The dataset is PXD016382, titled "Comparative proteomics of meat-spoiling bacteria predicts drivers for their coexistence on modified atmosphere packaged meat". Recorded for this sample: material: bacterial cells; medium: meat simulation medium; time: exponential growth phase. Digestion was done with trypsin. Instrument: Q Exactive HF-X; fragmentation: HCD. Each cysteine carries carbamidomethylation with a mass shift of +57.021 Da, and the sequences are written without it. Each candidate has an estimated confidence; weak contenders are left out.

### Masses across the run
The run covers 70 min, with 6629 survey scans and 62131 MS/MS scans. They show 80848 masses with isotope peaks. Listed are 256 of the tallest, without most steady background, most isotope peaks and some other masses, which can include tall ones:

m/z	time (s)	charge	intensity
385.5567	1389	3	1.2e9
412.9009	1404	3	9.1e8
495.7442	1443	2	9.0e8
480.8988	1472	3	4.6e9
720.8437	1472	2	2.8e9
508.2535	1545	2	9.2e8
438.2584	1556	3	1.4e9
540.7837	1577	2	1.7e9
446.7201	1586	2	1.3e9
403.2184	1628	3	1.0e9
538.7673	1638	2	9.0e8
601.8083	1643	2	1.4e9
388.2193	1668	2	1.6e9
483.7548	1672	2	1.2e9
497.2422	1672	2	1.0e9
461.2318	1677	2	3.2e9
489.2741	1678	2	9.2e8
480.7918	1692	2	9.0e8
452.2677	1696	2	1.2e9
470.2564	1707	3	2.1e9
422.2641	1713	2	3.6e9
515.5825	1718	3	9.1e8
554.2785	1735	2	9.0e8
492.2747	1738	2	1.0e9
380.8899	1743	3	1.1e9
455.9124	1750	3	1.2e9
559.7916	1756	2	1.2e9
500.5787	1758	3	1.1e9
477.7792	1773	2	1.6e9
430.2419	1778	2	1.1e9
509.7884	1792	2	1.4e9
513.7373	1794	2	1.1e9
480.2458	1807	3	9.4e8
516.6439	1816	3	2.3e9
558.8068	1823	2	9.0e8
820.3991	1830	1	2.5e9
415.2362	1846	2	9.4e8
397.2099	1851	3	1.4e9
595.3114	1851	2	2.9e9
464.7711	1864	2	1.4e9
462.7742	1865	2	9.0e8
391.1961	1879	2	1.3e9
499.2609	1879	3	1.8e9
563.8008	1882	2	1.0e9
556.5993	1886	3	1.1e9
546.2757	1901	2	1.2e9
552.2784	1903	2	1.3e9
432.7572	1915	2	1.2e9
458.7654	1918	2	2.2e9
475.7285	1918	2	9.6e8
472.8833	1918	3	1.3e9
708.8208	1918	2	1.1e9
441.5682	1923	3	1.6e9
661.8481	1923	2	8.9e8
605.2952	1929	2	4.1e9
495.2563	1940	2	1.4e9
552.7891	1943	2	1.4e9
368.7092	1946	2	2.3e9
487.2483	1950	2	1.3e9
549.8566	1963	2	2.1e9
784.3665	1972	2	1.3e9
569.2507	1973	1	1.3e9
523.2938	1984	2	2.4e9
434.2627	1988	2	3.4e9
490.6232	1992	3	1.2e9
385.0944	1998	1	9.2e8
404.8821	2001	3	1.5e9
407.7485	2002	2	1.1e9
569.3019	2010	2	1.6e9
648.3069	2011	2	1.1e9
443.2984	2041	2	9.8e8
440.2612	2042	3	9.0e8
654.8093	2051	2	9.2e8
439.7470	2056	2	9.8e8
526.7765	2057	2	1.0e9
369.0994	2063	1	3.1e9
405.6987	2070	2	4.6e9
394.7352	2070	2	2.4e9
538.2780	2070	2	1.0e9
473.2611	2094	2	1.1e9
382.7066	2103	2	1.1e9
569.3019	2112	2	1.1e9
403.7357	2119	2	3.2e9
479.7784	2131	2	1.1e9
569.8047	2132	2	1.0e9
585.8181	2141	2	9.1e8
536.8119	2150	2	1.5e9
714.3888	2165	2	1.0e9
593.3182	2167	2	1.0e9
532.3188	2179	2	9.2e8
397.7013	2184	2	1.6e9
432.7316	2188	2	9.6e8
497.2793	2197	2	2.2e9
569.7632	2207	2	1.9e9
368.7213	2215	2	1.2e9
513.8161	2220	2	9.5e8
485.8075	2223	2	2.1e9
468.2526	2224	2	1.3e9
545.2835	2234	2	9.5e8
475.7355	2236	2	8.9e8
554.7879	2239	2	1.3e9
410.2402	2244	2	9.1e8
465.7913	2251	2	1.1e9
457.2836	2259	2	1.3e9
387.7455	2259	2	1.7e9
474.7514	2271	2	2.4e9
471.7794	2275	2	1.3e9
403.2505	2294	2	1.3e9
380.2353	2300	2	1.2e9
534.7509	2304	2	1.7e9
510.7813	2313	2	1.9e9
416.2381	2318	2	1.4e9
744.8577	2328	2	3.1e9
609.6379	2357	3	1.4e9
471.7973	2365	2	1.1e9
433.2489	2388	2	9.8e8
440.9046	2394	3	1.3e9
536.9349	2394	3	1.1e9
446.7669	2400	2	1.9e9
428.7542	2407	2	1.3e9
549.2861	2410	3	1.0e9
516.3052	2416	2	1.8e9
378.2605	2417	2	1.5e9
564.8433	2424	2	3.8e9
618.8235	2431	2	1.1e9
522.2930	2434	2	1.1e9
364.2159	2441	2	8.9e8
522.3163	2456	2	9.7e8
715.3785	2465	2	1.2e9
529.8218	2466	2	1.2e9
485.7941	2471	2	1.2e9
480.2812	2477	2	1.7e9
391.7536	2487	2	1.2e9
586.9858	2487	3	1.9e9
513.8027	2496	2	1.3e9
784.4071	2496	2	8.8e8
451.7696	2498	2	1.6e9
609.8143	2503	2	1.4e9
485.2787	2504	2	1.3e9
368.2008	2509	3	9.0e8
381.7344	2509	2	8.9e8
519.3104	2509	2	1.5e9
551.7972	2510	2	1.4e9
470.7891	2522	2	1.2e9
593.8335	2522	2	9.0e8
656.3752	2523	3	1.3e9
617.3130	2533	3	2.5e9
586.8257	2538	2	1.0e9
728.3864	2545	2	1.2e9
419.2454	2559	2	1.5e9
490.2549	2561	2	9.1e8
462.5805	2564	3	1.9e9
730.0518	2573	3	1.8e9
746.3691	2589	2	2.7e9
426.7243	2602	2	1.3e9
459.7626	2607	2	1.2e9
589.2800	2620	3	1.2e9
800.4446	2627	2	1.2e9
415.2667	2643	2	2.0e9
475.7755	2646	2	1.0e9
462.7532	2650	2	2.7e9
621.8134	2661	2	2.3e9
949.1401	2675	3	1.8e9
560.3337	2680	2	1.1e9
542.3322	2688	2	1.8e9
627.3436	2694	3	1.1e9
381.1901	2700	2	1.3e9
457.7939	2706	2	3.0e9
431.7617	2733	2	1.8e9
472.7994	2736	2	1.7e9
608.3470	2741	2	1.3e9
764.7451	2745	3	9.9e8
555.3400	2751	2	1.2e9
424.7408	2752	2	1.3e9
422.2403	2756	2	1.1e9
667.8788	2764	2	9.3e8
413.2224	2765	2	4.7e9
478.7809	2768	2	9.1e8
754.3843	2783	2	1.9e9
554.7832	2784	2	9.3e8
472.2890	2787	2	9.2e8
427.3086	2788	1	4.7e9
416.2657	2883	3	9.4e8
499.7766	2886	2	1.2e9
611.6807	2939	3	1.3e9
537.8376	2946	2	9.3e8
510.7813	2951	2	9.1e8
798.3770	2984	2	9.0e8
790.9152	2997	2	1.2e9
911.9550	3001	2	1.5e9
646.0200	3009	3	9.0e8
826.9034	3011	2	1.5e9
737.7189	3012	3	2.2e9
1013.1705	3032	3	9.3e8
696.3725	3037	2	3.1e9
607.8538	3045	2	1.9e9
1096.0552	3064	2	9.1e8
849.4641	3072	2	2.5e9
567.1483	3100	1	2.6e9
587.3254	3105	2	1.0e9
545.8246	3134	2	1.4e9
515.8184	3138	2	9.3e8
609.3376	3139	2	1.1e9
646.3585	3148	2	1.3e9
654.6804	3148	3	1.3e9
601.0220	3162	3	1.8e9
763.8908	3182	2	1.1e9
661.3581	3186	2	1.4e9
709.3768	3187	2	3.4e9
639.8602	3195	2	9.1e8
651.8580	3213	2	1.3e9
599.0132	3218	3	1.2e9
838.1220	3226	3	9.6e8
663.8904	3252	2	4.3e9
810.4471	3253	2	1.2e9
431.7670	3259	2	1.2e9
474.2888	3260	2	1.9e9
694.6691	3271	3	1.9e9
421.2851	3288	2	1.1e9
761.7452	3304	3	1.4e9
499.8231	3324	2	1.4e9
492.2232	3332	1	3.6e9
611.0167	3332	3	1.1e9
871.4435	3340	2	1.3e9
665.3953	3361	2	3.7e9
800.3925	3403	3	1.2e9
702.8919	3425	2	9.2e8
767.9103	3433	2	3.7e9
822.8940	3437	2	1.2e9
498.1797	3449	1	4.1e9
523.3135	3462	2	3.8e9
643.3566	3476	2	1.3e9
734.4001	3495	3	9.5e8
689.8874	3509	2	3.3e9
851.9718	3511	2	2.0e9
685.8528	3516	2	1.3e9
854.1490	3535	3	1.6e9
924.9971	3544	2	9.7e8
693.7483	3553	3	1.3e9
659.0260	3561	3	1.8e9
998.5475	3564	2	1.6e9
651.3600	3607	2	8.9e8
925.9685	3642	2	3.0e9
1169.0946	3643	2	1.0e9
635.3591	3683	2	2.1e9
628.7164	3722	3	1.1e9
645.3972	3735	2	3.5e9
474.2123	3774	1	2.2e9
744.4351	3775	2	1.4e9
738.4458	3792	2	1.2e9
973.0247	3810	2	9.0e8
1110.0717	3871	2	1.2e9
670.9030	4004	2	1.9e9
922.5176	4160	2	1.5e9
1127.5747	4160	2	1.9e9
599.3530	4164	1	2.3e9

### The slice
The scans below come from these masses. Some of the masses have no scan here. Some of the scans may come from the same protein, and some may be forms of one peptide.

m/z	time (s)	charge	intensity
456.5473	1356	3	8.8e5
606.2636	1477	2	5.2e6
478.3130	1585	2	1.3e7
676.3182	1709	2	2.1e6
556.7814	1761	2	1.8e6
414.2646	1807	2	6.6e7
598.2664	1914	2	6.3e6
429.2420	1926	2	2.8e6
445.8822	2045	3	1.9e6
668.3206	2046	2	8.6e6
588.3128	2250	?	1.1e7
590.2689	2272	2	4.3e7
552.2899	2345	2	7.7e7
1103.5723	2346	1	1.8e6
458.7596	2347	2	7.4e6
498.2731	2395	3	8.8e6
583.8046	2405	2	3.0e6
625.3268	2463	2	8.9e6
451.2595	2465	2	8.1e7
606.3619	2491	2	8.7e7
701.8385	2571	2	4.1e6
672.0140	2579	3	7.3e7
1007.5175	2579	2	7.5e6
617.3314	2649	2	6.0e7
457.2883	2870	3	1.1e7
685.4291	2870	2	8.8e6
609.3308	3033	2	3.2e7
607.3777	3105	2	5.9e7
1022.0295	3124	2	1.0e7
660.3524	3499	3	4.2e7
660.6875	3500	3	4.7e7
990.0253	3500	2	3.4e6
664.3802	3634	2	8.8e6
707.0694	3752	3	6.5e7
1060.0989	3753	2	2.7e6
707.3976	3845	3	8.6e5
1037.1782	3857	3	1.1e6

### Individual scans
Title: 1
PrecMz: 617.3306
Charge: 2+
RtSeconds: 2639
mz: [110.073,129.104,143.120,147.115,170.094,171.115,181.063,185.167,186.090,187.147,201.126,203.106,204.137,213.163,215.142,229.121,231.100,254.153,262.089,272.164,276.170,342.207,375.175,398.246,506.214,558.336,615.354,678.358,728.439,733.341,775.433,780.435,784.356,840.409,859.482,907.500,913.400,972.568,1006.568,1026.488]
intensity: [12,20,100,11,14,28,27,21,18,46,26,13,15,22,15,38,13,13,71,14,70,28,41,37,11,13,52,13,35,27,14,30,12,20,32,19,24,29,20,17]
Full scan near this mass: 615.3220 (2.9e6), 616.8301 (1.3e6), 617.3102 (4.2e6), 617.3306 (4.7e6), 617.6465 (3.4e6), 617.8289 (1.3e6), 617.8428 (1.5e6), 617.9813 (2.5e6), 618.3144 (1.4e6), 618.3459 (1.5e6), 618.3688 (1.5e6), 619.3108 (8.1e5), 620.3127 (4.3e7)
Proposed sequence: NM(ox)LMIGPTGVGK (very high)
Ion assignments: 129.104: y1-H2O | 147.115: y1 | 204.137: y2 | 262.089: b2 | 375.175: b3 | 506.214: b4 | 558.336: y6 | 615.354: y7 | 728.439: y8 | 859.482: y9 | 972.568: y10
Apparently also in the isolation window: GITINTSHIEYETDTR [z=3] - 171.115: b2 | 272.164: b3 | 276.170: y2 | 784.356: y6 | 913.400: y7 | 1026.488: y8

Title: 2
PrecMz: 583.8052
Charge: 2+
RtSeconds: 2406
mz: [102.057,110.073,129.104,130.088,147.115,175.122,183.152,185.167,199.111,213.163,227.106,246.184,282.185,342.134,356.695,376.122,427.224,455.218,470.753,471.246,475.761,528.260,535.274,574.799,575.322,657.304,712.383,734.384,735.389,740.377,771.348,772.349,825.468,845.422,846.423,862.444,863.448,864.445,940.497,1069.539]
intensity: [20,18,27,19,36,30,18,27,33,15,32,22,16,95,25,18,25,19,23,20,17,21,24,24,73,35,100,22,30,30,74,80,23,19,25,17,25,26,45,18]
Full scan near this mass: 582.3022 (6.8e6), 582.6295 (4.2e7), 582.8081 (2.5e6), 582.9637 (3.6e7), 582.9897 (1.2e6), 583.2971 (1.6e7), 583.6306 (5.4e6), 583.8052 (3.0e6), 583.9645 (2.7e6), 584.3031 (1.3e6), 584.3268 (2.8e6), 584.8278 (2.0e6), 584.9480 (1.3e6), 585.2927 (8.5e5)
Proposed sequence: PEDIHSEAIR (very high)
Ion assignments: 102.057: imm. E | 110.073: imm. H | 175.122: y1 | 199.111: a2 | 227.106: b2 | 342.134: b3 | 356.695: y6^2+ | 427.224: a4 | 455.218: b4 | 470.753: y8^2+ | 535.274: y9^2+ | 574.799: p-H2O^2+ | 575.322: y5 | 712.383: y6 | 825.468: y7 | 940.497: y8 | 1069.539: y9

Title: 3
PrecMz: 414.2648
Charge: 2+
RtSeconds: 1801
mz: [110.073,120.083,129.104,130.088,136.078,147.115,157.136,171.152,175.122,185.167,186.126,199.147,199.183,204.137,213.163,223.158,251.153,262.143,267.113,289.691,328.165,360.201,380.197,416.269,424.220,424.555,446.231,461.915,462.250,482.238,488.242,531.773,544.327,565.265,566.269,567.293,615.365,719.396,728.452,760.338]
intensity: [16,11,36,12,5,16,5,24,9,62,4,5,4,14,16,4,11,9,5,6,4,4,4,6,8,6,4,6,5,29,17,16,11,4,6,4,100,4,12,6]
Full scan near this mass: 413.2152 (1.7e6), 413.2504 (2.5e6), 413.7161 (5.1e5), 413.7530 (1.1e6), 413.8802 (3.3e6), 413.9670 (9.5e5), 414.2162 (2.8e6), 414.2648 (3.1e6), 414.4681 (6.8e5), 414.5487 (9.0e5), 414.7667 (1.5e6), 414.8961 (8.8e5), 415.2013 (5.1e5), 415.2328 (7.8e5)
Proposed sequence: VIAQQIR (very high)
Ion assignments: 175.122: y1 | 185.167: a2 | 213.163: b2 | 328.165: AQQ internal | 416.269: y3 | 544.327: y4 | 615.365: y5 | 728.452: y6

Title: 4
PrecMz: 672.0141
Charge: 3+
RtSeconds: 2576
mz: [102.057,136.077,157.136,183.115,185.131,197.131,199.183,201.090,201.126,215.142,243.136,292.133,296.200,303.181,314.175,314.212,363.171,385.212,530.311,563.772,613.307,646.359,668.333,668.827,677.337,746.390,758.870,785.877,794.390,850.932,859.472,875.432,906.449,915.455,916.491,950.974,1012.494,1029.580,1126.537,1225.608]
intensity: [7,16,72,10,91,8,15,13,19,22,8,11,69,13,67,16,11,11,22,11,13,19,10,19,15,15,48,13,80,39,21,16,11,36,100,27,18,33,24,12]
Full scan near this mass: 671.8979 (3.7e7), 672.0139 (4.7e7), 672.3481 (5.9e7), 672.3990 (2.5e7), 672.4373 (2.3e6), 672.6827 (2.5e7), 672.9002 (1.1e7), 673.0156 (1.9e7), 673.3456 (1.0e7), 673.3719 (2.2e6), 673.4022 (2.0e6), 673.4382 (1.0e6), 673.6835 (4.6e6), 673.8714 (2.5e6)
Proposed sequence: LAEIAYQVNHETDNIGAR (very high)
Ion assignments: 102.057: imm. E | 136.077: imm. Y | 157.136: a2 | 185.131: b2 | 201.090: AE internal | 215.142: EI-CO internal | 243.136: EI internal | 292.133: YQ internal | 303.181: y3 | 314.175: b3 | 363.171: AYQ internal | 385.212: AEIA internal | 530.311: y5 | 563.772: y10^2+ | 613.307: y11^2+ | 668.333: y12-H2O^2+ | 668.827: y12-NH3^2+ | 677.337: y12^2+ | 746.390: y7 | 758.870: y13^2+ | 785.877: y14-NH3^2+ | 794.390: y14^2+ | 850.932: y15^2+ | 875.432: y8 | 906.449: y16-H2O^2+ | 915.455: y16^2+ | 950.974: y17^2+ | 1012.494: y9 | 1126.537: y10 | 1225.608: y11
Apparently also in the isolation window: VTIIGGGVSGVNAAK [z=2] - 201.126: b2 | 314.212: b3 | 646.359: y7 | 859.472: y10 | 916.491: y11 | 1029.580: y12

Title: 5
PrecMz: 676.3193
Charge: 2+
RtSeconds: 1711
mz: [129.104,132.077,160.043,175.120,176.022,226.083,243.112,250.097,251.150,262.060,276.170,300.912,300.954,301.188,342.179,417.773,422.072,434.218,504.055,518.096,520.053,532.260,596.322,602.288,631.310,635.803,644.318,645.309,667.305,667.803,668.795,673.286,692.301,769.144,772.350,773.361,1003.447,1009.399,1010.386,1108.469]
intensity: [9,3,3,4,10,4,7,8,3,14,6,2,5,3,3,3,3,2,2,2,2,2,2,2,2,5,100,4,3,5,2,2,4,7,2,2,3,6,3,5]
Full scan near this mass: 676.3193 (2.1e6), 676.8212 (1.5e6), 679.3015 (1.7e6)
Proposed sequence: RMQLDEEM(ox)QR (low) / RM(ox)QLDEEMQR (very low)
The doubt is over which residue is modified.
Ion assignments (top candidate): 175.120: y1 | 644.318: b5 | 667.305: p-H2O^2+ | 667.803: p-NH3^2+ | 773.361: b6

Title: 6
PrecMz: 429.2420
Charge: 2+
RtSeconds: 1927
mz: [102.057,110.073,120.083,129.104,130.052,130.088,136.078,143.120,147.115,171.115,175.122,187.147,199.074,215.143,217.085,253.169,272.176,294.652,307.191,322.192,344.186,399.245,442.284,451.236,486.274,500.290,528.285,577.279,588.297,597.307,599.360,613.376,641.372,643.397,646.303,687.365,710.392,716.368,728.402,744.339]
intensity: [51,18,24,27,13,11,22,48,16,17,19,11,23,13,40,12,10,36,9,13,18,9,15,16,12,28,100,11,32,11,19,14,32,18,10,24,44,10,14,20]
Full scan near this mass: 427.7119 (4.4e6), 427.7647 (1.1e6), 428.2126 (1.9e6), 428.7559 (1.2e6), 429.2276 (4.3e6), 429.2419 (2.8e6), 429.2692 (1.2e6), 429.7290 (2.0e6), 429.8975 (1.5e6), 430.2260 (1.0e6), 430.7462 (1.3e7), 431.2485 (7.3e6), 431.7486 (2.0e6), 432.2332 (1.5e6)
Proposed sequence: GIVHEFR (very high)
Ion assignments: 102.057: imm. E | 110.073: imm. H | 120.083: imm. F | 143.120: a2 | 171.115: b2 | 175.122: y1 | 294.652: y4^2+ | 322.192: y2 | 344.186: y5^2+ | 451.236: y3 | 588.297: y4 | 687.365: y5

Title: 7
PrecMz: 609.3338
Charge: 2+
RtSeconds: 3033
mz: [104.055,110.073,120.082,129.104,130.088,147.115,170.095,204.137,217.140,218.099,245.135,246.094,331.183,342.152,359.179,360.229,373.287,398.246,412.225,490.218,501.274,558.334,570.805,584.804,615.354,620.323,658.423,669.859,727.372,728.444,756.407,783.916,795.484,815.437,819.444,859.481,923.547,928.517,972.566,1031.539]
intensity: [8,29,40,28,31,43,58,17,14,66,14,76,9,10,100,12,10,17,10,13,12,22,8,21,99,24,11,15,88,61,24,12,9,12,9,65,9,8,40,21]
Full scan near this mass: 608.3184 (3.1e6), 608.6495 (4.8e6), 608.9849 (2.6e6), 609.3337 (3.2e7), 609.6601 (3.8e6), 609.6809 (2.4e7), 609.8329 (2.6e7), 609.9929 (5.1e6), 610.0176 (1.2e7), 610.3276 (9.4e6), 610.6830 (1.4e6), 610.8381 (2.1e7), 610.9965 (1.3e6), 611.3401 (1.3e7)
Relative to scan 1, the neutral mass is about 15.99 Da lighter. The peaks in common include that scan's y1, y2, y6, y7, y8, y9 and y10. Moved by the same mass: that scan's b2 to 246.094, b3 to 359.179, b4 to 490.218.
Proposed sequence: NMLMIGPTGVGK (very high)
Ion assignments: 104.055: imm. M | 129.104: y1-H2O | 130.088: y1-NH3 | 147.115: y1 | 204.137: y2 | 217.140: ML-CO internal | 218.099: a2 | 245.135: ML internal | 246.094: b2 | 331.183: a3 | 342.152: b3-NH3 | 359.179: b3 | 360.229: y4 | 412.225: PTGVG internal | 490.218: b4 | 558.334: y6 | 615.354: y7 | 728.444: y8 | 859.481: y9 | 972.566: y10
Apparently also in the isolation window: DRVLASNFGAHAVDLLK [z=3] - 373.287: y3 | 658.423: y6 | 756.407: b7 | 795.484: y7 | 923.547: y9 | 1031.539: b10

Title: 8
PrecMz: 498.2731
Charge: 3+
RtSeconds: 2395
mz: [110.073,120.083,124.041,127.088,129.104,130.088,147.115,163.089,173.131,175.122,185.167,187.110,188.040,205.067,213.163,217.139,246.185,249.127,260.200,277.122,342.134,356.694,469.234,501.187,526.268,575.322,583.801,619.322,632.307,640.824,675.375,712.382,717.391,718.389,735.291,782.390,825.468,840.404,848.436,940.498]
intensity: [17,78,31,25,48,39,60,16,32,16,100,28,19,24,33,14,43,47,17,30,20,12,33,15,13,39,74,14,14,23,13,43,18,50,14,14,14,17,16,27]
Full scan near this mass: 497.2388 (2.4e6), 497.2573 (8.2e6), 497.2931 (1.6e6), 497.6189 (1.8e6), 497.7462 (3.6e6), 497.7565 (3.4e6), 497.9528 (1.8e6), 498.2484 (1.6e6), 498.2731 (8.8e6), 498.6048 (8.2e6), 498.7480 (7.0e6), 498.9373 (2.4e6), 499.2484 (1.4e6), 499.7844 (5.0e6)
Relative to scan 2, this peptide measures about 326.20 Da heavier. Recurring here: scan 2's y1, y5, y6, y6^2+, y7 and y8.
Proposed sequence: LVNPEDIHSEAIR (high)
Ion assignments: 110.073: imm. H | 175.122: y1 | 185.167: a2 | 213.163: b2 | 342.134: PED internal | 356.694: y6^2+ | 526.268: y9-H2O^2+ | 575.322: y5 | 583.801: y10^2+ | 632.307: y11-NH3^2+ | 640.824: y11^2+ | 712.382: y6 | 825.468: y7 | 940.498: y8

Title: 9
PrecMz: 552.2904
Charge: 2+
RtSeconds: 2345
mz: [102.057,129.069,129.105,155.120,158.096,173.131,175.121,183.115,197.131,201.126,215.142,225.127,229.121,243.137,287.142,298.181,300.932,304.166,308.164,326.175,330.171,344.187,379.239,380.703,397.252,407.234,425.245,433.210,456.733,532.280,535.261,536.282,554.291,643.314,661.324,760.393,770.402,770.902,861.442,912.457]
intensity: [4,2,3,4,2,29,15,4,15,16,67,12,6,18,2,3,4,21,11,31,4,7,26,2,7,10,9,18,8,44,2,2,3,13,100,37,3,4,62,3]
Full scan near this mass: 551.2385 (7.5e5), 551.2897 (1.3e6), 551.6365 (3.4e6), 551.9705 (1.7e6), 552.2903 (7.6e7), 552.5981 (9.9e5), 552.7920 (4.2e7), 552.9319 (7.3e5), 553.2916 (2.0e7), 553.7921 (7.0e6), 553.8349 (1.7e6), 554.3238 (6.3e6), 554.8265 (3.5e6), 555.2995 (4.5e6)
Proposed sequence: ELTVEVEER (very high)
Ion assignments: 102.057: a1 | 158.096: y1-NH3 | 173.131: TV-CO internal | 175.121: y1 | 183.115: TV-H2O internal | 201.126: TV internal | 215.142: a2 | 225.127: b2-H2O | 229.121: VE internal | 243.137: b2 | 287.142: y2-NH3 | 304.166: y2 | 326.175: b3-H2O | 330.171: TVE internal | 344.187: b3 | 380.703: y6^2+ | 425.245: b4-H2O | 433.210: y3 | 532.280: y4 | 554.291: b5-H2O | 643.314: y5-H2O | 661.324: y5 | 760.393: y6 | 861.442: y7

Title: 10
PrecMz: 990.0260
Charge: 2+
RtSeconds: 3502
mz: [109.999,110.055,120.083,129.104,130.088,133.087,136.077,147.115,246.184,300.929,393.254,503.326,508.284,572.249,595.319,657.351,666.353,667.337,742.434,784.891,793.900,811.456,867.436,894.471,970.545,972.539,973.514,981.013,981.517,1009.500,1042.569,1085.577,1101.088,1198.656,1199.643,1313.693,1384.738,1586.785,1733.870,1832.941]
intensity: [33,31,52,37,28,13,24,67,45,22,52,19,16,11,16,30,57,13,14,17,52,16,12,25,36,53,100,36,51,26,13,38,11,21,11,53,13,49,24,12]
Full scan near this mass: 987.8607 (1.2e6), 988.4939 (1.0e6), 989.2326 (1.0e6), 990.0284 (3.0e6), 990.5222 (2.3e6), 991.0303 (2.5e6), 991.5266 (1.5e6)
Proposed sequence: FPIRVELDDLDASDFVK (very high)
Ion assignments: 120.083: imm. F | 129.104: y1-H2O | 130.088: y1-NH3 | 147.115: y1 | 246.184: y2 | 393.254: y3 | 508.284: y4 | 595.319: y5 | 657.351: b11^2+ | 666.353: y6 | 742.434: b6 | 784.891: b14-H2O^2+ | 793.900: b14^2+ | 867.436: b15^2+ | 894.471: y8 | 970.545: b8 | 981.013: p-H2O^2+ | 981.517: p-NH3^2+ | 1009.500: y9 | 1085.577: b9 | 1198.656: b10 | 1313.693: b11 | 1384.738: b12 | 1586.785: b14 | 1733.870: b15 | 1832.941: b16

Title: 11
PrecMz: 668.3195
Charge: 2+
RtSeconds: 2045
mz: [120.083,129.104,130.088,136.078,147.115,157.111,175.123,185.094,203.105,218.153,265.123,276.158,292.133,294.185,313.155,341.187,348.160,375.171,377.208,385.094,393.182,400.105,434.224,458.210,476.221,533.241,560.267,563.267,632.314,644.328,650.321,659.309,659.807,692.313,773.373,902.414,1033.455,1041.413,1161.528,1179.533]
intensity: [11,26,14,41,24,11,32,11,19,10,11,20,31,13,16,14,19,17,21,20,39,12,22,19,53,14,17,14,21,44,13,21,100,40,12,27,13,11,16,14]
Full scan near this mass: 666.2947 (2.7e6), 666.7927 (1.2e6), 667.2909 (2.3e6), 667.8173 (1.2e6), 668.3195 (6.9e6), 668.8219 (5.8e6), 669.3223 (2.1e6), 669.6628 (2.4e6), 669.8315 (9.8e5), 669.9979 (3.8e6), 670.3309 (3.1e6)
Proposed sequence: RMQLDEEMQR (very high)
Ion assignments: 157.111: y1-H2O | 175.123: y1 | 434.224: y3 | 563.267: y4 | 644.328: b5 | 659.309: p-H2O^2+ | 659.807: p-NH3^2+ | 692.313: y5 | 773.373: b6 | 902.414: b7 | 1033.455: b8 | 1161.528: b9 | 1179.533: y9

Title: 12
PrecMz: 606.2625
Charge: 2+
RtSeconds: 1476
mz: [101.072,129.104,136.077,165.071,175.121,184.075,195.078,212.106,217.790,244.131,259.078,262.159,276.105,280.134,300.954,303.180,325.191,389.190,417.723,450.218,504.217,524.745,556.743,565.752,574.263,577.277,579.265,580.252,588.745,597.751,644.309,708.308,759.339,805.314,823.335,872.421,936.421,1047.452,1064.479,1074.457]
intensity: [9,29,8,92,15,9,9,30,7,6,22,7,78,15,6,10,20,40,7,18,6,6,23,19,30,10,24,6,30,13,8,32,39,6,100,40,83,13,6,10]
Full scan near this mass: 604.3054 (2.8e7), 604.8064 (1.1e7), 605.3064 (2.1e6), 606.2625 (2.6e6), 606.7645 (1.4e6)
Proposed sequence: M(ox)QLDEEM(ox)QR (very high)
Ion assignments: 101.072: imm. Q | 175.121: y1 | 212.106: b2-CH4SO | 259.078: b2-NH3 | 276.105: b2 | 303.180: y2 | 325.191: b3-CH4SO | 389.190: b3 | 450.218: y3 | 504.217: b4 | 574.263: p-CH4SO^2+ | 579.265: y4 | 597.751: p-NH3^2+ | 644.309: y5-CH4SO | 708.308: y5 | 759.339: y6-CH4SO | 823.335: y6 | 872.421: y7-CH4SO | 936.421: y7 | 1047.452: y8-NH3 | 1064.479: y8

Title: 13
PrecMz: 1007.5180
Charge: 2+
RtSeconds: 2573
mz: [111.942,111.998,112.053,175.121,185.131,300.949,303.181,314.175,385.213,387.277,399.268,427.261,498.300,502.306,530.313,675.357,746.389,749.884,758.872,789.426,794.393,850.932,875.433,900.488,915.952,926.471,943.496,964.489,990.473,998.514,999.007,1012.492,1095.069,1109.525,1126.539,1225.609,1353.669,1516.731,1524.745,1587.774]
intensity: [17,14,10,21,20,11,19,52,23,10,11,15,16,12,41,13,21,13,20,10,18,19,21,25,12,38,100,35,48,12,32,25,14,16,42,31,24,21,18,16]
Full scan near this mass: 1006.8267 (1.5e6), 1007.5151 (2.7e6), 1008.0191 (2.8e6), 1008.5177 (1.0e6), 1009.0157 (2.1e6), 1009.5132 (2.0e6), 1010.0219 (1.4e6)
The same neutral mass as scan 4, at another charge and at about the same time. Recurring here: scan 4's y7, y8, y9, y10, y11, y13^2+, y14^2+ and y15^2+.
Proposed sequence: LAEIAYQVNHETDNIGAR (very high)
Ion assignments: 175.121: y1 | 185.131: b2 | 303.181: y3 | 314.175: b3 | 385.213: AEIA internal | 399.268: a4 | 427.261: b4 | 498.300: b5 | 530.313: y5 | 746.389: y7 | 758.872: y13^2+ | 789.426: b7 | 794.393: y14^2+ | 850.932: y15^2+ | 875.433: y8 | 998.514: p-H2O^2+ | 999.007: p-NH3^2+ | 1012.492: y9 | 1126.539: y10 | 1225.609: y11 | 1353.669: y12 | 1516.731: y13 | 1587.774: y14

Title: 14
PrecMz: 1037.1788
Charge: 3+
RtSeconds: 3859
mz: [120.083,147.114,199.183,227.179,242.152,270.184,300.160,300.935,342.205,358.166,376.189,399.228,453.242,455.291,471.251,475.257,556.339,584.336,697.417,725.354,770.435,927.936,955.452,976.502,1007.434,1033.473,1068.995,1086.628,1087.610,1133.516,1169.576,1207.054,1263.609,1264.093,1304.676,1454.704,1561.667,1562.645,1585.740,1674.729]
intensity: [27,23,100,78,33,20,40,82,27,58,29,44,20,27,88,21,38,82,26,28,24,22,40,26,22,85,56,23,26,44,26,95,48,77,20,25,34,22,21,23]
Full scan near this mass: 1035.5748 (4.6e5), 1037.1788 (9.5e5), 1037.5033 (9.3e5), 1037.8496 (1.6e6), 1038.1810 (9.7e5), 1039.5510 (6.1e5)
Proposed sequence: LLEDLLFEAPDMHMGDITITESYVNDK (very high)
Ion assignments: 120.083: imm. F | 147.114: y1 | 199.183: a2 | 227.179: b2 | 342.205: DLL internal | 358.166: LED internal | 376.189: y3 | 453.242: b4-H2O | 471.251: b4 | 475.257: y4 | 556.339: a5 | 584.336: b5 | 697.417: b6 | 725.354: y6 | 955.452: y8 | 1033.473: y18^2+ | 1068.995: y19^2+ | 1133.516: y20^2+ | 1169.576: y10 | 1207.054: y21^2+ | 1263.609: y22^2+ | 1454.704: y13 | 1585.740: y14

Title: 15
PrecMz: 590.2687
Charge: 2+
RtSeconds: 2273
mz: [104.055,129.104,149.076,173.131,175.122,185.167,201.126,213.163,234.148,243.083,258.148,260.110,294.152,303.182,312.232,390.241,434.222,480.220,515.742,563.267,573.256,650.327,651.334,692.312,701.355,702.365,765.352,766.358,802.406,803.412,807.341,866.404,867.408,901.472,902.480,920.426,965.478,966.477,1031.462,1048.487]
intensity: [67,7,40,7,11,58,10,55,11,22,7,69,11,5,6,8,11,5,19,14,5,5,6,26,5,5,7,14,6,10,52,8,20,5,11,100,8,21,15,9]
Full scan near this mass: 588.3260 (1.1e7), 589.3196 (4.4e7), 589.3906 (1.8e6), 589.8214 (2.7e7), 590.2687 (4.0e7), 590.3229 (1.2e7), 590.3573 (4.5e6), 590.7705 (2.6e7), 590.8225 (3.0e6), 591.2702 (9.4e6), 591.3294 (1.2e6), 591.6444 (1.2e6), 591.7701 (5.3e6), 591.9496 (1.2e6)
Against scan 11, the neutral mass is about 156.10 Da lighter. The peaks in common include scan 11's y1, y3, y4 and y5.
Proposed sequence: MQLDEEMQR (very high)
Ion assignments: 104.055: imm. M | 175.122: y1 | 243.083: b2-NH3 | 260.110: b2 | 303.182: y2 | 434.222: y3 | 515.742: y8-H2O^2+ | 563.267: y4 | 692.312: y5 | 807.341: y6 | 920.426: y7 | 1031.462: y8-NH3 | 1048.487: y8

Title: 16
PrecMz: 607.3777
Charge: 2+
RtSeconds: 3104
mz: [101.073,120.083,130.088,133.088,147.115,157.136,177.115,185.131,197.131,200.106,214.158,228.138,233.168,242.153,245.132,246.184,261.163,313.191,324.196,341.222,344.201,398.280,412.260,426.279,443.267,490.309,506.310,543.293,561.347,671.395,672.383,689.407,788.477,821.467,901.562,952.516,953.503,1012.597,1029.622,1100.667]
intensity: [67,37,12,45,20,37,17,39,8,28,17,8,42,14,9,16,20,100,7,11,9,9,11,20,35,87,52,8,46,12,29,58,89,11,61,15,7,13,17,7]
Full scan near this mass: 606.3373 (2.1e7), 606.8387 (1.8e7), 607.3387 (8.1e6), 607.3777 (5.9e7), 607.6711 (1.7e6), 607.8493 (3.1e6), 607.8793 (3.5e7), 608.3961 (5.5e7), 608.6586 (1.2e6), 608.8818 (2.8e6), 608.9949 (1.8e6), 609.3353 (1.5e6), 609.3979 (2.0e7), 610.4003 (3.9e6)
Proposed sequence: LAQLVQAPFVK (very high)
Ion assignments: 101.073: imm. Q | 120.083: imm. F | 130.088: y1-NH3 | 147.115: y1 | 157.136: a2 | 185.131: b2 | 200.106: AQ internal | 214.158: QL-CO internal | 228.138: VQ internal | 242.153: QL internal | 245.132: PF internal | 246.184: y2 | 313.191: b3 | 341.222: QLV internal | 344.201: PFV internal | 398.280: a4 | 412.260: AQLV internal | 426.279: b4 | 490.309: y4 | 561.347: y5 | 672.383: y6-NH3 | 689.407: y6 | 788.477: y7 | 901.562: y8 | 1012.597: y9-NH3 | 1029.622: y9 | 1100.667: y10

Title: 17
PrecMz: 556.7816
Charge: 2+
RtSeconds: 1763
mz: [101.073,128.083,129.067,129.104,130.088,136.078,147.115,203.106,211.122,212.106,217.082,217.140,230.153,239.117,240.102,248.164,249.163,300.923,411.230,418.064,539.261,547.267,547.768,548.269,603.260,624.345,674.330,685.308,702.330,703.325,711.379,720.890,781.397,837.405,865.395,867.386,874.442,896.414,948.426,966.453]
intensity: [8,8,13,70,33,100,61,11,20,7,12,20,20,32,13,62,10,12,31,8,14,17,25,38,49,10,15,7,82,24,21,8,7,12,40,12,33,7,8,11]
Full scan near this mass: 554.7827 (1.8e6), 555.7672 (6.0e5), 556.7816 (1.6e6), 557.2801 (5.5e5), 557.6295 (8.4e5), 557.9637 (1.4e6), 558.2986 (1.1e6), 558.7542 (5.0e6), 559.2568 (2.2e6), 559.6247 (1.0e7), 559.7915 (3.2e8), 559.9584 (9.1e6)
Proposed sequence: unassigned

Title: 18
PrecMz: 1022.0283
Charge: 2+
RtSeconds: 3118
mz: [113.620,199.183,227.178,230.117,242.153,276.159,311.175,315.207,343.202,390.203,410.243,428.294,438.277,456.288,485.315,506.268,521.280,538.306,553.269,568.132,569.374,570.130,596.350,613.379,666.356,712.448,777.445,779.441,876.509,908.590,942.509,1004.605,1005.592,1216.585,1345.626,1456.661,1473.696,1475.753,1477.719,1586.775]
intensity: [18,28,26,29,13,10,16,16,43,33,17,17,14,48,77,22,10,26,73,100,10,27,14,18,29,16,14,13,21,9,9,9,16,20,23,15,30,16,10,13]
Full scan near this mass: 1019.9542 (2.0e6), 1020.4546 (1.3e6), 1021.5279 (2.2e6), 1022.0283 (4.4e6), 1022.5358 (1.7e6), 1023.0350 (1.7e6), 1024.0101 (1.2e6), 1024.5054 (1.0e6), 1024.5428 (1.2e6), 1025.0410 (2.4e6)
Proposed sequence: ILTGAIQENCYLIYNEK via the M+1 peak (very high)
Ion assignments: 199.183: a2 | 227.178: b2 | 230.117: TGA internal | 242.153: IQ internal | 276.159: y2 | 343.202: LTGA internal | 390.203: y3 | 428.294: a5 | 438.277: b5-H2O | 456.288: b5 | 553.269: y4 | 569.374: b6 | 666.356: y5 | 779.441: y6 | 942.509: y7 | 1216.585: y9 | 1345.626: y10 | 1456.661: y11-NH3 | 1473.696: y11 | 1586.775: y12

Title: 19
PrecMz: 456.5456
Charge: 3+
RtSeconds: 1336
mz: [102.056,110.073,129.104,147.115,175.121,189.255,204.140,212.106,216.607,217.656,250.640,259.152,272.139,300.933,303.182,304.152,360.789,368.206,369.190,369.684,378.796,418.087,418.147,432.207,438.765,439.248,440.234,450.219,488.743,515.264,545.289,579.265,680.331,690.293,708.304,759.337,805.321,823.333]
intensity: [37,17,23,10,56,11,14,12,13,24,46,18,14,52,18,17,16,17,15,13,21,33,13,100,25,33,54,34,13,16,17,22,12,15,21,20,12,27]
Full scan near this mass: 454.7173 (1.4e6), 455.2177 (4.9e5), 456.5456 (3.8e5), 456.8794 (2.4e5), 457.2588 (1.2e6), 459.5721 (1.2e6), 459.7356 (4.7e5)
Relative to scan 12, this peptide measures about 156.10 Da heavier. Recurring here: that scan's y1, y2, y3, y4, y5 and y6. Moved by the same mass: scan 12's b2 to 432.207 (b3 here), b3 to 545.289 (b4 here).
Proposed sequence: RM(ox)QLDEEM(ox)QR (very high)
Ion assignments: 102.056: imm. E | 175.121: y1 | 216.607: b3^2+ | 303.182: y2 | 304.152: b2 | 368.206: b3-CH4SO | 432.207: b3 | 450.219: y3 | 515.264: y4-CH4SO | 545.289: b4 | 579.265: y4 | 690.293: y5-H2O | 708.304: y5 | 759.337: y6-CH4SO | 805.321: y6-H2O | 823.333: y6

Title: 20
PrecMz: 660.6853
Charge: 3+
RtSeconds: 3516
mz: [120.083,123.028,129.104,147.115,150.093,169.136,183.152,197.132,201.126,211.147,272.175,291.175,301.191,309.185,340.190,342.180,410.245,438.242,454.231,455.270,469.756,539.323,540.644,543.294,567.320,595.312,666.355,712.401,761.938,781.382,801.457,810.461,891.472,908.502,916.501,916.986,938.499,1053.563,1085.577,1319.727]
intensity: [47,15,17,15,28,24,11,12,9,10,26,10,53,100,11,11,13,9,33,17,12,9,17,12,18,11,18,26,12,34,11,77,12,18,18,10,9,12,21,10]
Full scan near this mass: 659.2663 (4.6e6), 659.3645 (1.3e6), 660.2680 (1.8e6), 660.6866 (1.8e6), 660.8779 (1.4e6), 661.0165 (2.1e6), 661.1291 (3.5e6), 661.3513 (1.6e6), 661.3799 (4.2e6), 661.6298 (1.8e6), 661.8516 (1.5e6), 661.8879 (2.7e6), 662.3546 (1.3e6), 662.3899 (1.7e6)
Proposed sequence: FPIRVELDDLDASDFVK via the M+1 peak (high)
Ion assignments: 120.083: imm. F | 129.104: y1-H2O | 147.115: y1 | 197.132: y3^2+ | 543.294: b9^2+ | 595.312: y5 | 666.355: y6 | 781.382: y7 | 1085.577: b9

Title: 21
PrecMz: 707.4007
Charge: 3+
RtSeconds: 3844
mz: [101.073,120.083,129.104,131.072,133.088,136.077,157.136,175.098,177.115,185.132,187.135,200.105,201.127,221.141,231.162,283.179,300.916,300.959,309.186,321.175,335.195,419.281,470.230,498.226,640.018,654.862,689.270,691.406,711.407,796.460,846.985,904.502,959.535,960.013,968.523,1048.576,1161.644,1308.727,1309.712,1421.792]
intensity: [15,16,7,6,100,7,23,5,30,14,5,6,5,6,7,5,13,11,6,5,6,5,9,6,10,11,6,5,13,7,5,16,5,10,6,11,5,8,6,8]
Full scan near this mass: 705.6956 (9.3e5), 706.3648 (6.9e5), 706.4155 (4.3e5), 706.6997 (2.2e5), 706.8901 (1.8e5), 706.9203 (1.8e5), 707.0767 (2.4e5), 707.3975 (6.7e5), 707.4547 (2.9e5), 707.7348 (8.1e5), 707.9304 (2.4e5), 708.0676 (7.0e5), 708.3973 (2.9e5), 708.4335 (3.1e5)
Proposed sequence: LAQN(deam)TGIIFIDEIDKITSK (high)
Ion assignments: 101.073: imm. Q | 120.083: imm. F | 129.104: y1-H2O | 157.136: a2 | 185.132: b2 | 335.195: y3 | 654.862: y11^2+ | 691.406: y6 | 711.407: y12^2+ | 796.460: y14^2+ | 846.985: y15^2+ | 904.502: y16^2+ | 959.535: b9 | 960.013: y17-NH3^2+ | 968.523: y17^2+ | 1048.576: y9 | 1161.644: y10 | 1308.727: y11 | 1421.792: y12

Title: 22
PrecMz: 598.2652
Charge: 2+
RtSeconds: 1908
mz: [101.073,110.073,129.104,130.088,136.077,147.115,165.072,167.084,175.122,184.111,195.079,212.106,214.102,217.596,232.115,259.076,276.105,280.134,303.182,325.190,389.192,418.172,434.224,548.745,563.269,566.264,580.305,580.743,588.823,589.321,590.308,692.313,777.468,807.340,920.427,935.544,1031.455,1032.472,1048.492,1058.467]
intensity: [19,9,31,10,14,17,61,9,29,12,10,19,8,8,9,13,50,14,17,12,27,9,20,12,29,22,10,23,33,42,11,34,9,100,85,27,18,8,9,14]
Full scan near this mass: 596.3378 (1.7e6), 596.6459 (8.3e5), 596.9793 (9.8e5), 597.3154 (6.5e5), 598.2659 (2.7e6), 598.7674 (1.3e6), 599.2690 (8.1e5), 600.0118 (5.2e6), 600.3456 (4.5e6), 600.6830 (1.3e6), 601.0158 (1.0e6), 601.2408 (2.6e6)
Compared with scan 12, the neutral mass is about 15.99 Da lighter. Shared peaks include that scan's b2, b3, y1 and y2. Shifted by that mass: scan 12's y3 to 434.224, y4 to 563.269, y5 to 692.313, y6 to 807.340, y7 to 920.427.
Proposed sequence: M(ox)QLDEEMQR (very high)
Ion assignments: 101.073: imm. Q | 175.122: y1 | 212.106: b2-CH4SO | 259.076: b2-NH3 | 276.105: b2 | 303.182: y2 | 325.190: b3-CH4SO | 389.192: b3 | 434.224: y3 | 563.269: y4 | 566.264: p-CH4SO^2+ | 692.313: y5 | 807.340: y6 | 920.427: y7 | 1031.455: y8-NH3 | 1048.492: y8

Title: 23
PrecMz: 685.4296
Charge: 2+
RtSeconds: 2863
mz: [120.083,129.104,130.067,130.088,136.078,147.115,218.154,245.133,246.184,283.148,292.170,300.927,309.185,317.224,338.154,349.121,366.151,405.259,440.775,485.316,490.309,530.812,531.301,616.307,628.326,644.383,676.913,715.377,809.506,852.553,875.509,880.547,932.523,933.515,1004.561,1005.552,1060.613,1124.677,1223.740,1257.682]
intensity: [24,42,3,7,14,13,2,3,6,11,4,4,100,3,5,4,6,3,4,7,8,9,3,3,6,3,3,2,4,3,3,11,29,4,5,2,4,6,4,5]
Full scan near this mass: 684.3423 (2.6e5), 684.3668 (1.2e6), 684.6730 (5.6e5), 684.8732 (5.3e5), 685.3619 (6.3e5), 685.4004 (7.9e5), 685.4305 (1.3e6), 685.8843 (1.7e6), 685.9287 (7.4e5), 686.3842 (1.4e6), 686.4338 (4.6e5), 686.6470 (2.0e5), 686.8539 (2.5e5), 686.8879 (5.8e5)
Compared with scan 16, the neutral mass is about 156.10 Da heavier. Shared peaks include scan 16's y1, y2 and y4.
Proposed sequence: RLAQLVQAPFVK (high)
Ion assignments: 120.083: imm. F | 129.104: y1-H2O | 130.088: y1-NH3 | 147.115: y1 | 246.184: y2 | 405.259: b7^2+ | 440.775: b8^2+ | 490.309: y4 | 676.913: p-NH3^2+ | 809.506: b7 | 852.553: a8 | 880.547: b8 | 1124.677: b10 | 1223.740: b11

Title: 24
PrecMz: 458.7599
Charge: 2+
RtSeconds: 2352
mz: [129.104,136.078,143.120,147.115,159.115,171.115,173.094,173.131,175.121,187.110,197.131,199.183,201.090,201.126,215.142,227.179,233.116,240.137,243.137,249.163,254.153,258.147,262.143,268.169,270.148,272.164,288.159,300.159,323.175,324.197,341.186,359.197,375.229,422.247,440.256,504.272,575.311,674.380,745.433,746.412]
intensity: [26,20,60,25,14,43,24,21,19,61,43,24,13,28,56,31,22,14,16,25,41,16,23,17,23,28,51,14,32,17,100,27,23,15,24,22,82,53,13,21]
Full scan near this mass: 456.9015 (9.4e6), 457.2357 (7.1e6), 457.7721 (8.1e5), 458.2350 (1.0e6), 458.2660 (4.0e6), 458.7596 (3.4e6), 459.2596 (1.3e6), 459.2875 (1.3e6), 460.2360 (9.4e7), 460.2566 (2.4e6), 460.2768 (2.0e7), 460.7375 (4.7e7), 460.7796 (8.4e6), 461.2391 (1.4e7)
Proposed sequence: EIVAELDK (very high)
Ion assignments: 129.104: y1-H2O | 147.115: y1 | 215.142: a2 | 243.137: b2 | 262.143: y2 | 288.159: y5^2+ | 300.159: VAE internal | 324.197: b3-H2O | 375.229: y3 | 504.272: y4 | 575.311: y5 | 674.380: y6

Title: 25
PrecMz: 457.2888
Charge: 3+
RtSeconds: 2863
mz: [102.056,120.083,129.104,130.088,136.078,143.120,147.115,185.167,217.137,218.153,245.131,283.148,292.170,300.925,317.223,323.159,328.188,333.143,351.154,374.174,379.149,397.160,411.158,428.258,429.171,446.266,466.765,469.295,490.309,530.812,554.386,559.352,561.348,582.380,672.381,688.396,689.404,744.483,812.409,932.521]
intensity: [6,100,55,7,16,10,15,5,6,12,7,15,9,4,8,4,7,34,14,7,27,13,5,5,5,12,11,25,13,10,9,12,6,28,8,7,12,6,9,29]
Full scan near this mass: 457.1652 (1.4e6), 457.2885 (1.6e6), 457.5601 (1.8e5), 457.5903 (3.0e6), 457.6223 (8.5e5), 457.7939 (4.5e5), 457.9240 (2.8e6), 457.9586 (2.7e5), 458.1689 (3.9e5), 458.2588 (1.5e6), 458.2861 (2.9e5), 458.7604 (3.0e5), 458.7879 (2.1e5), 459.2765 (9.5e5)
Relative to scan 16, this peptide measures about 156.10 Da heavier. The peaks in common include scan 16's y1, y4, y5 and y6. Shifted by that mass: scan 16's b3 to 469.295 (b4 here), b4 to 582.380 (b5 here).
Proposed sequence: RLAQLVQAPFVK (very high)
Ion assignments: 120.083: imm. F | 129.104: y1-H2O | 130.088: y1-NH3 | 147.115: y1 | 469.295: b4 | 490.309: y4 | 554.386: a5 | 561.348: y5 | 582.380: b5 | 672.381: y6-NH3 | 689.404: y6
Apparently also in the isolation window: FYKPFEIEVAK [z=3] - 218.153: y2 | 317.223: y3 | 446.266: y4 | 559.352: y5 | 688.396: y6 | 812.409: b6 | 932.521: y8

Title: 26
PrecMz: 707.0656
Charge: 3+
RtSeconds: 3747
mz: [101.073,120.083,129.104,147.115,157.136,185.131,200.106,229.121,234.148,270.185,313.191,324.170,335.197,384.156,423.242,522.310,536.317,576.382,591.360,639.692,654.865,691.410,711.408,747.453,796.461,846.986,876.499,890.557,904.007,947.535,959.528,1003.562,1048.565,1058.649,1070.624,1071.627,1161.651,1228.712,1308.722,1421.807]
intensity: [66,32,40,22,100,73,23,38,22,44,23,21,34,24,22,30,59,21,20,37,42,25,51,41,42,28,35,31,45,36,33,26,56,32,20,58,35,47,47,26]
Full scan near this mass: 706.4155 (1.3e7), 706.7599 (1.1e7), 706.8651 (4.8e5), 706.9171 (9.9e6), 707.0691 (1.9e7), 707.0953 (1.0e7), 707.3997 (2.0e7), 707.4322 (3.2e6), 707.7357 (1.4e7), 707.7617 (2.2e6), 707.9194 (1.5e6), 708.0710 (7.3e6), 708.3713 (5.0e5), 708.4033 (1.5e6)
Relative to scan 21, the neutral mass is about 1.01 Da lighter. The peaks in common include scan 21's y9, y10, y11, y11^2+, y12, y12^2+, y14^2+ and y15^2+. Moved by the same mass, divided by the ion's charge: that scan's y16^2+ to 904.007.
Proposed sequence: LAQNTGIIFIDEIDKITSK (high)
Ion assignments: 101.073: imm. Q | 120.083: imm. F | 129.104: y1-H2O | 147.115: y1 | 157.136: a2 | 185.131: b2 | 200.106: AQ internal | 229.121: ID internal | 234.148: y2 | 313.191: b3 | 335.197: y3 | 576.382: y5 | 654.865: y11^2+ | 691.410: y6 | 711.408: y12^2+ | 796.461: y14^2+ | 846.986: y15^2+ | 904.007: y16^2+ | 959.528: y17-NH3^2+ | 1003.562: y18^2+ | 1048.565: y9 | 1071.627: b10 | 1161.651: y10 | 1308.722: y11 | 1421.807: y12

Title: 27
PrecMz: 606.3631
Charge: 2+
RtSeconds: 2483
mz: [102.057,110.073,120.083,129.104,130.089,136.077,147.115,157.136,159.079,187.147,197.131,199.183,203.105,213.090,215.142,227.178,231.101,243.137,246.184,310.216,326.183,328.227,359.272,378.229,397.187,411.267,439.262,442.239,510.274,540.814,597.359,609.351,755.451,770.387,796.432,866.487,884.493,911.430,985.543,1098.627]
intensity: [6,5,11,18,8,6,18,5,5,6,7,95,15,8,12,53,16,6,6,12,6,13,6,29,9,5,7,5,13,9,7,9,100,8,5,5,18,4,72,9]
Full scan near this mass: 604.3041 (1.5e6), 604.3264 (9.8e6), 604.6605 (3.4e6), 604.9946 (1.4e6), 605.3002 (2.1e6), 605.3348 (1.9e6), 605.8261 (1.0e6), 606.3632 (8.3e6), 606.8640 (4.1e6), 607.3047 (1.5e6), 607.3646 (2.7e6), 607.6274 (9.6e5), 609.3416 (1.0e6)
Proposed sequence: ILTEPNNALVK (very high)
Ion assignments: 102.057: imm. E | 129.104: y1-H2O | 130.089: y1-NH3 | 147.115: y1 | 187.147: LT-CO internal | 197.131: LT-H2O internal | 199.183: a2 | 203.105: TE-CO internal | 213.090: TE-H2O internal | 215.142: LT internal | 227.178: b2 | 231.101: TE internal | 246.184: y2 | 310.216: b3-H2O | 328.227: b3 | 359.272: y3 | 378.229: y7^2+ | 397.187: PNNA internal | 439.262: b4-H2O | 510.274: PNNAL internal | 540.814: y10-H2O^2+ | 597.359: p-H2O^2+ | 755.451: y7 | 866.487: y8-H2O | 884.493: y8 | 985.543: y9 | 1098.627: y10

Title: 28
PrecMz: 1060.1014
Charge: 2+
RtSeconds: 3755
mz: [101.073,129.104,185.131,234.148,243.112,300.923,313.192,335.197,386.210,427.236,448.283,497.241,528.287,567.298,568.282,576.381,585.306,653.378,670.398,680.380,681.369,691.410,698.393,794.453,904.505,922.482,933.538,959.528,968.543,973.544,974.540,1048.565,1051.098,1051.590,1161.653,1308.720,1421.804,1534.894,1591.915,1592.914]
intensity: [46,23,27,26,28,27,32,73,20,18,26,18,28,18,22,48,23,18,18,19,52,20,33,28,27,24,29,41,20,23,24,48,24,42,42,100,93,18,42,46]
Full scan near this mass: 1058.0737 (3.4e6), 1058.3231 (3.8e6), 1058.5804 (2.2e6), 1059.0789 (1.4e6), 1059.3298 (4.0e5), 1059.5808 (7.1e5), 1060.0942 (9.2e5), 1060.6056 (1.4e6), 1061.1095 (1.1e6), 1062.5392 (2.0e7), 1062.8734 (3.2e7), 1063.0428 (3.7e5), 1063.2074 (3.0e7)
The same neutral mass as scan 26, at another charge and at about the same time. Shared peaks include that scan's y2, y3, y5, y6, y9, y10, y11 and y12.
Proposed sequence: LAQNTGIIFIDEIDKITSK (very high)
Ion assignments: 101.073: imm. Q | 129.104: y1-H2O | 185.131: b2 | 234.148: y2 | 243.112: QN internal | 313.192: b3 | 335.197: y3 | 386.210: NTGI internal | 427.236: b4 | 448.283: y4 | 528.287: b5 | 567.298: b6-H2O | 568.282: b6-NH3 | 576.381: y5 | 585.306: b6 | 670.398: a7 | 680.380: b7-H2O | 681.369: b7-NH3 | 691.410: y6 | 698.393: b7 | 794.453: b8-NH3 | 933.538: y8 | 959.528: y17-NH3^2+ | 1048.565: y9 | 1051.098: p-H2O^2+ | 1051.590: p-NH3^2+ | 1161.653: y10 | 1308.720: y11 | 1421.804: y12 | 1534.894: y13 | 1591.915: y14 | 1592.914: y14 iso1

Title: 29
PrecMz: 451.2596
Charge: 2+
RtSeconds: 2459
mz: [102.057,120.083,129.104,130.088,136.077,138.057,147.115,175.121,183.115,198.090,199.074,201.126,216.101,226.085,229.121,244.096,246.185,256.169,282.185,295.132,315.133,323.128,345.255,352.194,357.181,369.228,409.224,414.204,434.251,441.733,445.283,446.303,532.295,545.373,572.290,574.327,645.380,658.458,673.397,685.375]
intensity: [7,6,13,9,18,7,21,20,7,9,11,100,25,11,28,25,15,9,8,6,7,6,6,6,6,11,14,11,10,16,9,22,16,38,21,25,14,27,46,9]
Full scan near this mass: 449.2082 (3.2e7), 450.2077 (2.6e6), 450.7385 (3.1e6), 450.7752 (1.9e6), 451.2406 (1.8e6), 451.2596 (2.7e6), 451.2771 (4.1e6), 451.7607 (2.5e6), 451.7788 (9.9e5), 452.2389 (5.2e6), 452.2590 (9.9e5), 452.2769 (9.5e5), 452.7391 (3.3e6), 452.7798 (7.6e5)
Proposed sequence: DLVENAIK (moderate)
Ion assignments: 102.057: imm. E | 129.104: y1-H2O | 130.088: y1-NH3 | 147.115: y1 | 201.126: a2 | 229.121: b2 | 315.133: ENA internal | 414.204: VENA internal | 445.283: y4 | 574.327: y5 | 673.397: y6

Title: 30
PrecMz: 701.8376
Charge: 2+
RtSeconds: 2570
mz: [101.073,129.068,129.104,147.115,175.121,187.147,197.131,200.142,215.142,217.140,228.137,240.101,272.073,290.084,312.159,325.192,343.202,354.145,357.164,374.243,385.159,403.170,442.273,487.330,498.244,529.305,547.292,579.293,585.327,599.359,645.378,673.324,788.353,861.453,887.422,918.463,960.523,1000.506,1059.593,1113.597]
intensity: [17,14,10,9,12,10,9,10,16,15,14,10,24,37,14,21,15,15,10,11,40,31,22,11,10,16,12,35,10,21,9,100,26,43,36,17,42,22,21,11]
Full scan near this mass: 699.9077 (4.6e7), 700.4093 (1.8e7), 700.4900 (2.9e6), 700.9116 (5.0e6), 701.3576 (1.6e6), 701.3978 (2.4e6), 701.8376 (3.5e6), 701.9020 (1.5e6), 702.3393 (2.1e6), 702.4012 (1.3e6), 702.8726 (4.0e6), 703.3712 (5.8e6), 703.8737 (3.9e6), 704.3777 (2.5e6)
Proposed sequence: ECLIVDPGADADK (very high)
Ion assignments: 101.073: GA-CO internal | 129.068: GA internal | 129.104: y1-H2O | 147.115: y1 | 272.073: b2-H2O | 290.084: b2 | 312.159: VDP internal | 385.159: b3-H2O | 403.170: b3 | 498.244: b4-H2O | 673.324: y7 | 788.353: y8 | 887.422: y9 | 1000.506: y10 | 1113.597: y11
Apparently also in the isolation window: LTQVVSENLSGVR [z=2] - 175.121: y1 | 215.142: b2 | 343.202: b3 | 442.273: b4 | 645.378: y6 | 861.453: y8 | 960.523: y9 | 1059.593: y10

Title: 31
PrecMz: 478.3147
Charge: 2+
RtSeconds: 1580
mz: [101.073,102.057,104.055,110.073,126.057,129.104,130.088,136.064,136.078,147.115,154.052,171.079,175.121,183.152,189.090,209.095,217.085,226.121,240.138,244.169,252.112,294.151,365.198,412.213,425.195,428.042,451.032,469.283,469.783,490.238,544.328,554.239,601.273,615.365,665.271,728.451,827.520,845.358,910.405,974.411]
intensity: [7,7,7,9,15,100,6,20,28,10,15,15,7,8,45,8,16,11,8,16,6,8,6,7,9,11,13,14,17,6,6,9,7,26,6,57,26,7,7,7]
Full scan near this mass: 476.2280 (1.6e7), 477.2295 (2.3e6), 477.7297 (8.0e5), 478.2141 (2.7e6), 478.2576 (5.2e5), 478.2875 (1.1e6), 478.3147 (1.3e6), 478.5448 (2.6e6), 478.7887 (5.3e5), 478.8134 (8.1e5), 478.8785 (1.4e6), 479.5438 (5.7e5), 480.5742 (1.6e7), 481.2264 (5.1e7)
Relative to scan 3, the neutral mass is about 128.10 Da heavier. The peaks in common include that scan's y1, y4, y5 and y6.
Proposed sequence: KVIAQQIR (very high)
Ion assignments: 101.073: imm. Q | 175.121: y1 | 544.328: y4 | 615.365: y5 | 728.451: y6 | 827.520: y7

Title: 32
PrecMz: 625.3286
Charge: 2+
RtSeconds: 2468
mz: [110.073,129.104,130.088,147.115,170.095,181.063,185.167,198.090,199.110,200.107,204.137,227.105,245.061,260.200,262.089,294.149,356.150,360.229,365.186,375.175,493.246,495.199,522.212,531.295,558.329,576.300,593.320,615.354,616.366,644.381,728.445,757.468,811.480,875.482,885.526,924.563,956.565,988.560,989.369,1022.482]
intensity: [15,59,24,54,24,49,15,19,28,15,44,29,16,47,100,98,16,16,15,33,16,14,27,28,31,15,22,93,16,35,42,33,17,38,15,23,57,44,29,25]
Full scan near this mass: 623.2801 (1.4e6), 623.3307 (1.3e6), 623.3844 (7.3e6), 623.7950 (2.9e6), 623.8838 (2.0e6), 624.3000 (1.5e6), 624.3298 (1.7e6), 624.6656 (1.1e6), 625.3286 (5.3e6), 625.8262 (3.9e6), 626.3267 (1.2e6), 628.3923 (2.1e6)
Against scan 1, the neutral mass is about 16.00 Da heavier. The peaks in common include scan 1's b2, b3, y1, y2, y6, y7 and y8. Shifted by that mass: scan 1's b4 to 522.212, y9 to 875.482, y10 to 988.560.
Proposed sequence: NM(ox)LM(ox)IGPTGVGK (very high)
Ion assignments: 129.104: y1-H2O | 130.088: y1-NH3 | 147.115: y1 | 198.090: b2-CH4SO | 204.137: y2 | 245.061: b2-NH3 | 262.089: b2 | 360.229: y4 | 375.175: b3 | 522.212: b4 | 558.329: y6 | 615.354: y7 | 728.445: y8 | 811.480: y9-CH4SO | 875.482: y9 | 924.563: y10-CH4SO | 988.560: y10

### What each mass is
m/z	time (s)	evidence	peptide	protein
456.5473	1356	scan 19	RM(ox)QLDEEM(ox)QR	hslU
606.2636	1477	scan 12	M(ox)QLDEEM(ox)QR	hslU
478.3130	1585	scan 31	KVIAQQIR	hslU
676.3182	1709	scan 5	RMQLDEEM(ox)QR (uncertain)	hslU, if the peptide is right
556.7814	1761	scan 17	unlabelled	-
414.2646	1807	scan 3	VIAQQIR	hslU
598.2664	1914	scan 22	M(ox)QLDEEMQR	hslU
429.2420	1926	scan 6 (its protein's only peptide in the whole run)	GIVHEFR	Probable peptidoglycan glycosyltransferase FtsW (A0AAW9JYC5) (rests on one peptide)
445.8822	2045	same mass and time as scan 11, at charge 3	RMQLDEEMQR	hslU
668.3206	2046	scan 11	RMQLDEEMQR	hslU
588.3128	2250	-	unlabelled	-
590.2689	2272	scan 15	MQLDEEMQR	hslU
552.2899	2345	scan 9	ELTVEVEER	hslU
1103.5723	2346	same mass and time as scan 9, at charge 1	ELTVEVEER	hslU
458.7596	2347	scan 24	EIVAELDK	hslU
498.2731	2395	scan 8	LVNPEDIHSEAIR	hslU
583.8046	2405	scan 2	PEDIHSEAIR	hslU
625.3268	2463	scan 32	NM(ox)LM(ox)IGPTGVGK	hslU
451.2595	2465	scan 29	DLVENAIK (uncertain)	hslU, if the peptide is right
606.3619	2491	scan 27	ILTEPNNALVK	hslU
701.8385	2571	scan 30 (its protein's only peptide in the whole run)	ECLIVDPGADADK	MBL fold metallo-hydrolase (A0AAW9JZ04) (rests on one peptide)
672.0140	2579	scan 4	LAEIAYQVNHETDNIGAR	hslU
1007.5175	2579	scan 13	LAEIAYQVNHETDNIGAR	hslU
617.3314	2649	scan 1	NM(ox)LMIGPTGVGK	hslU
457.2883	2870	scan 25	RLAQLVQAPFVK	hslU
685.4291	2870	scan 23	RLAQLVQAPFVK	hslU
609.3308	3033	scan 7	NMLMIGPTGVGK	hslU
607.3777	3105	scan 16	LAQLVQAPFVK	hslU
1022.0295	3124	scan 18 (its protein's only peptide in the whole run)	ILTGAIQENCYLIYNEK via the M+1 peak	MBL fold metallo-hydrolase (A0AAW9JZ04) (rests on one peptide)
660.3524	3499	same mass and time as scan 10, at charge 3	FPIRVELDDLDASDFVK	hslU
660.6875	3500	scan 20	FPIRVELDDLDASDFVK via the M+1 peak	hslU
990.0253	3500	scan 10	FPIRVELDDLDASDFVK	hslU
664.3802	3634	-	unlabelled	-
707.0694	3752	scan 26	LAQNTGIIFIDEIDKITSK	hslU
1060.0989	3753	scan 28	LAQNTGIIFIDEIDKITSK	hslU
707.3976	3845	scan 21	LAQN(deam)TGIIFIDEIDKITSK	hslU
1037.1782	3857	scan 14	LLEDLLFEAPDMHMGDITITESYVNDK	hslU

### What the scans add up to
- Scans 1, 2, 3, 4, 7, 8, 9, 10, 11, 12, 13, 14, 15, 16, 19, 20, 21, 22, 23, 24, 25, 26, 27, 28, 31 and 32: 16 peptides of ATP-dependent protease ATPase subunit HslU (hslU, A0AAW9K418). These scans cover residues 11-18, 40-49, 55-66, 72-83, 186-193, 201-209, 262-293, 354-381, 404-421 and 430-456 of its 471 residues. Scans 5 and 29 may belong here too.
- Scans 18 and 30: 2 peptides of MBL fold metallo-hydrolase (RAK27_09310, A0AAW9JZ04). These scans cover residues 7-36 of its 205 residues.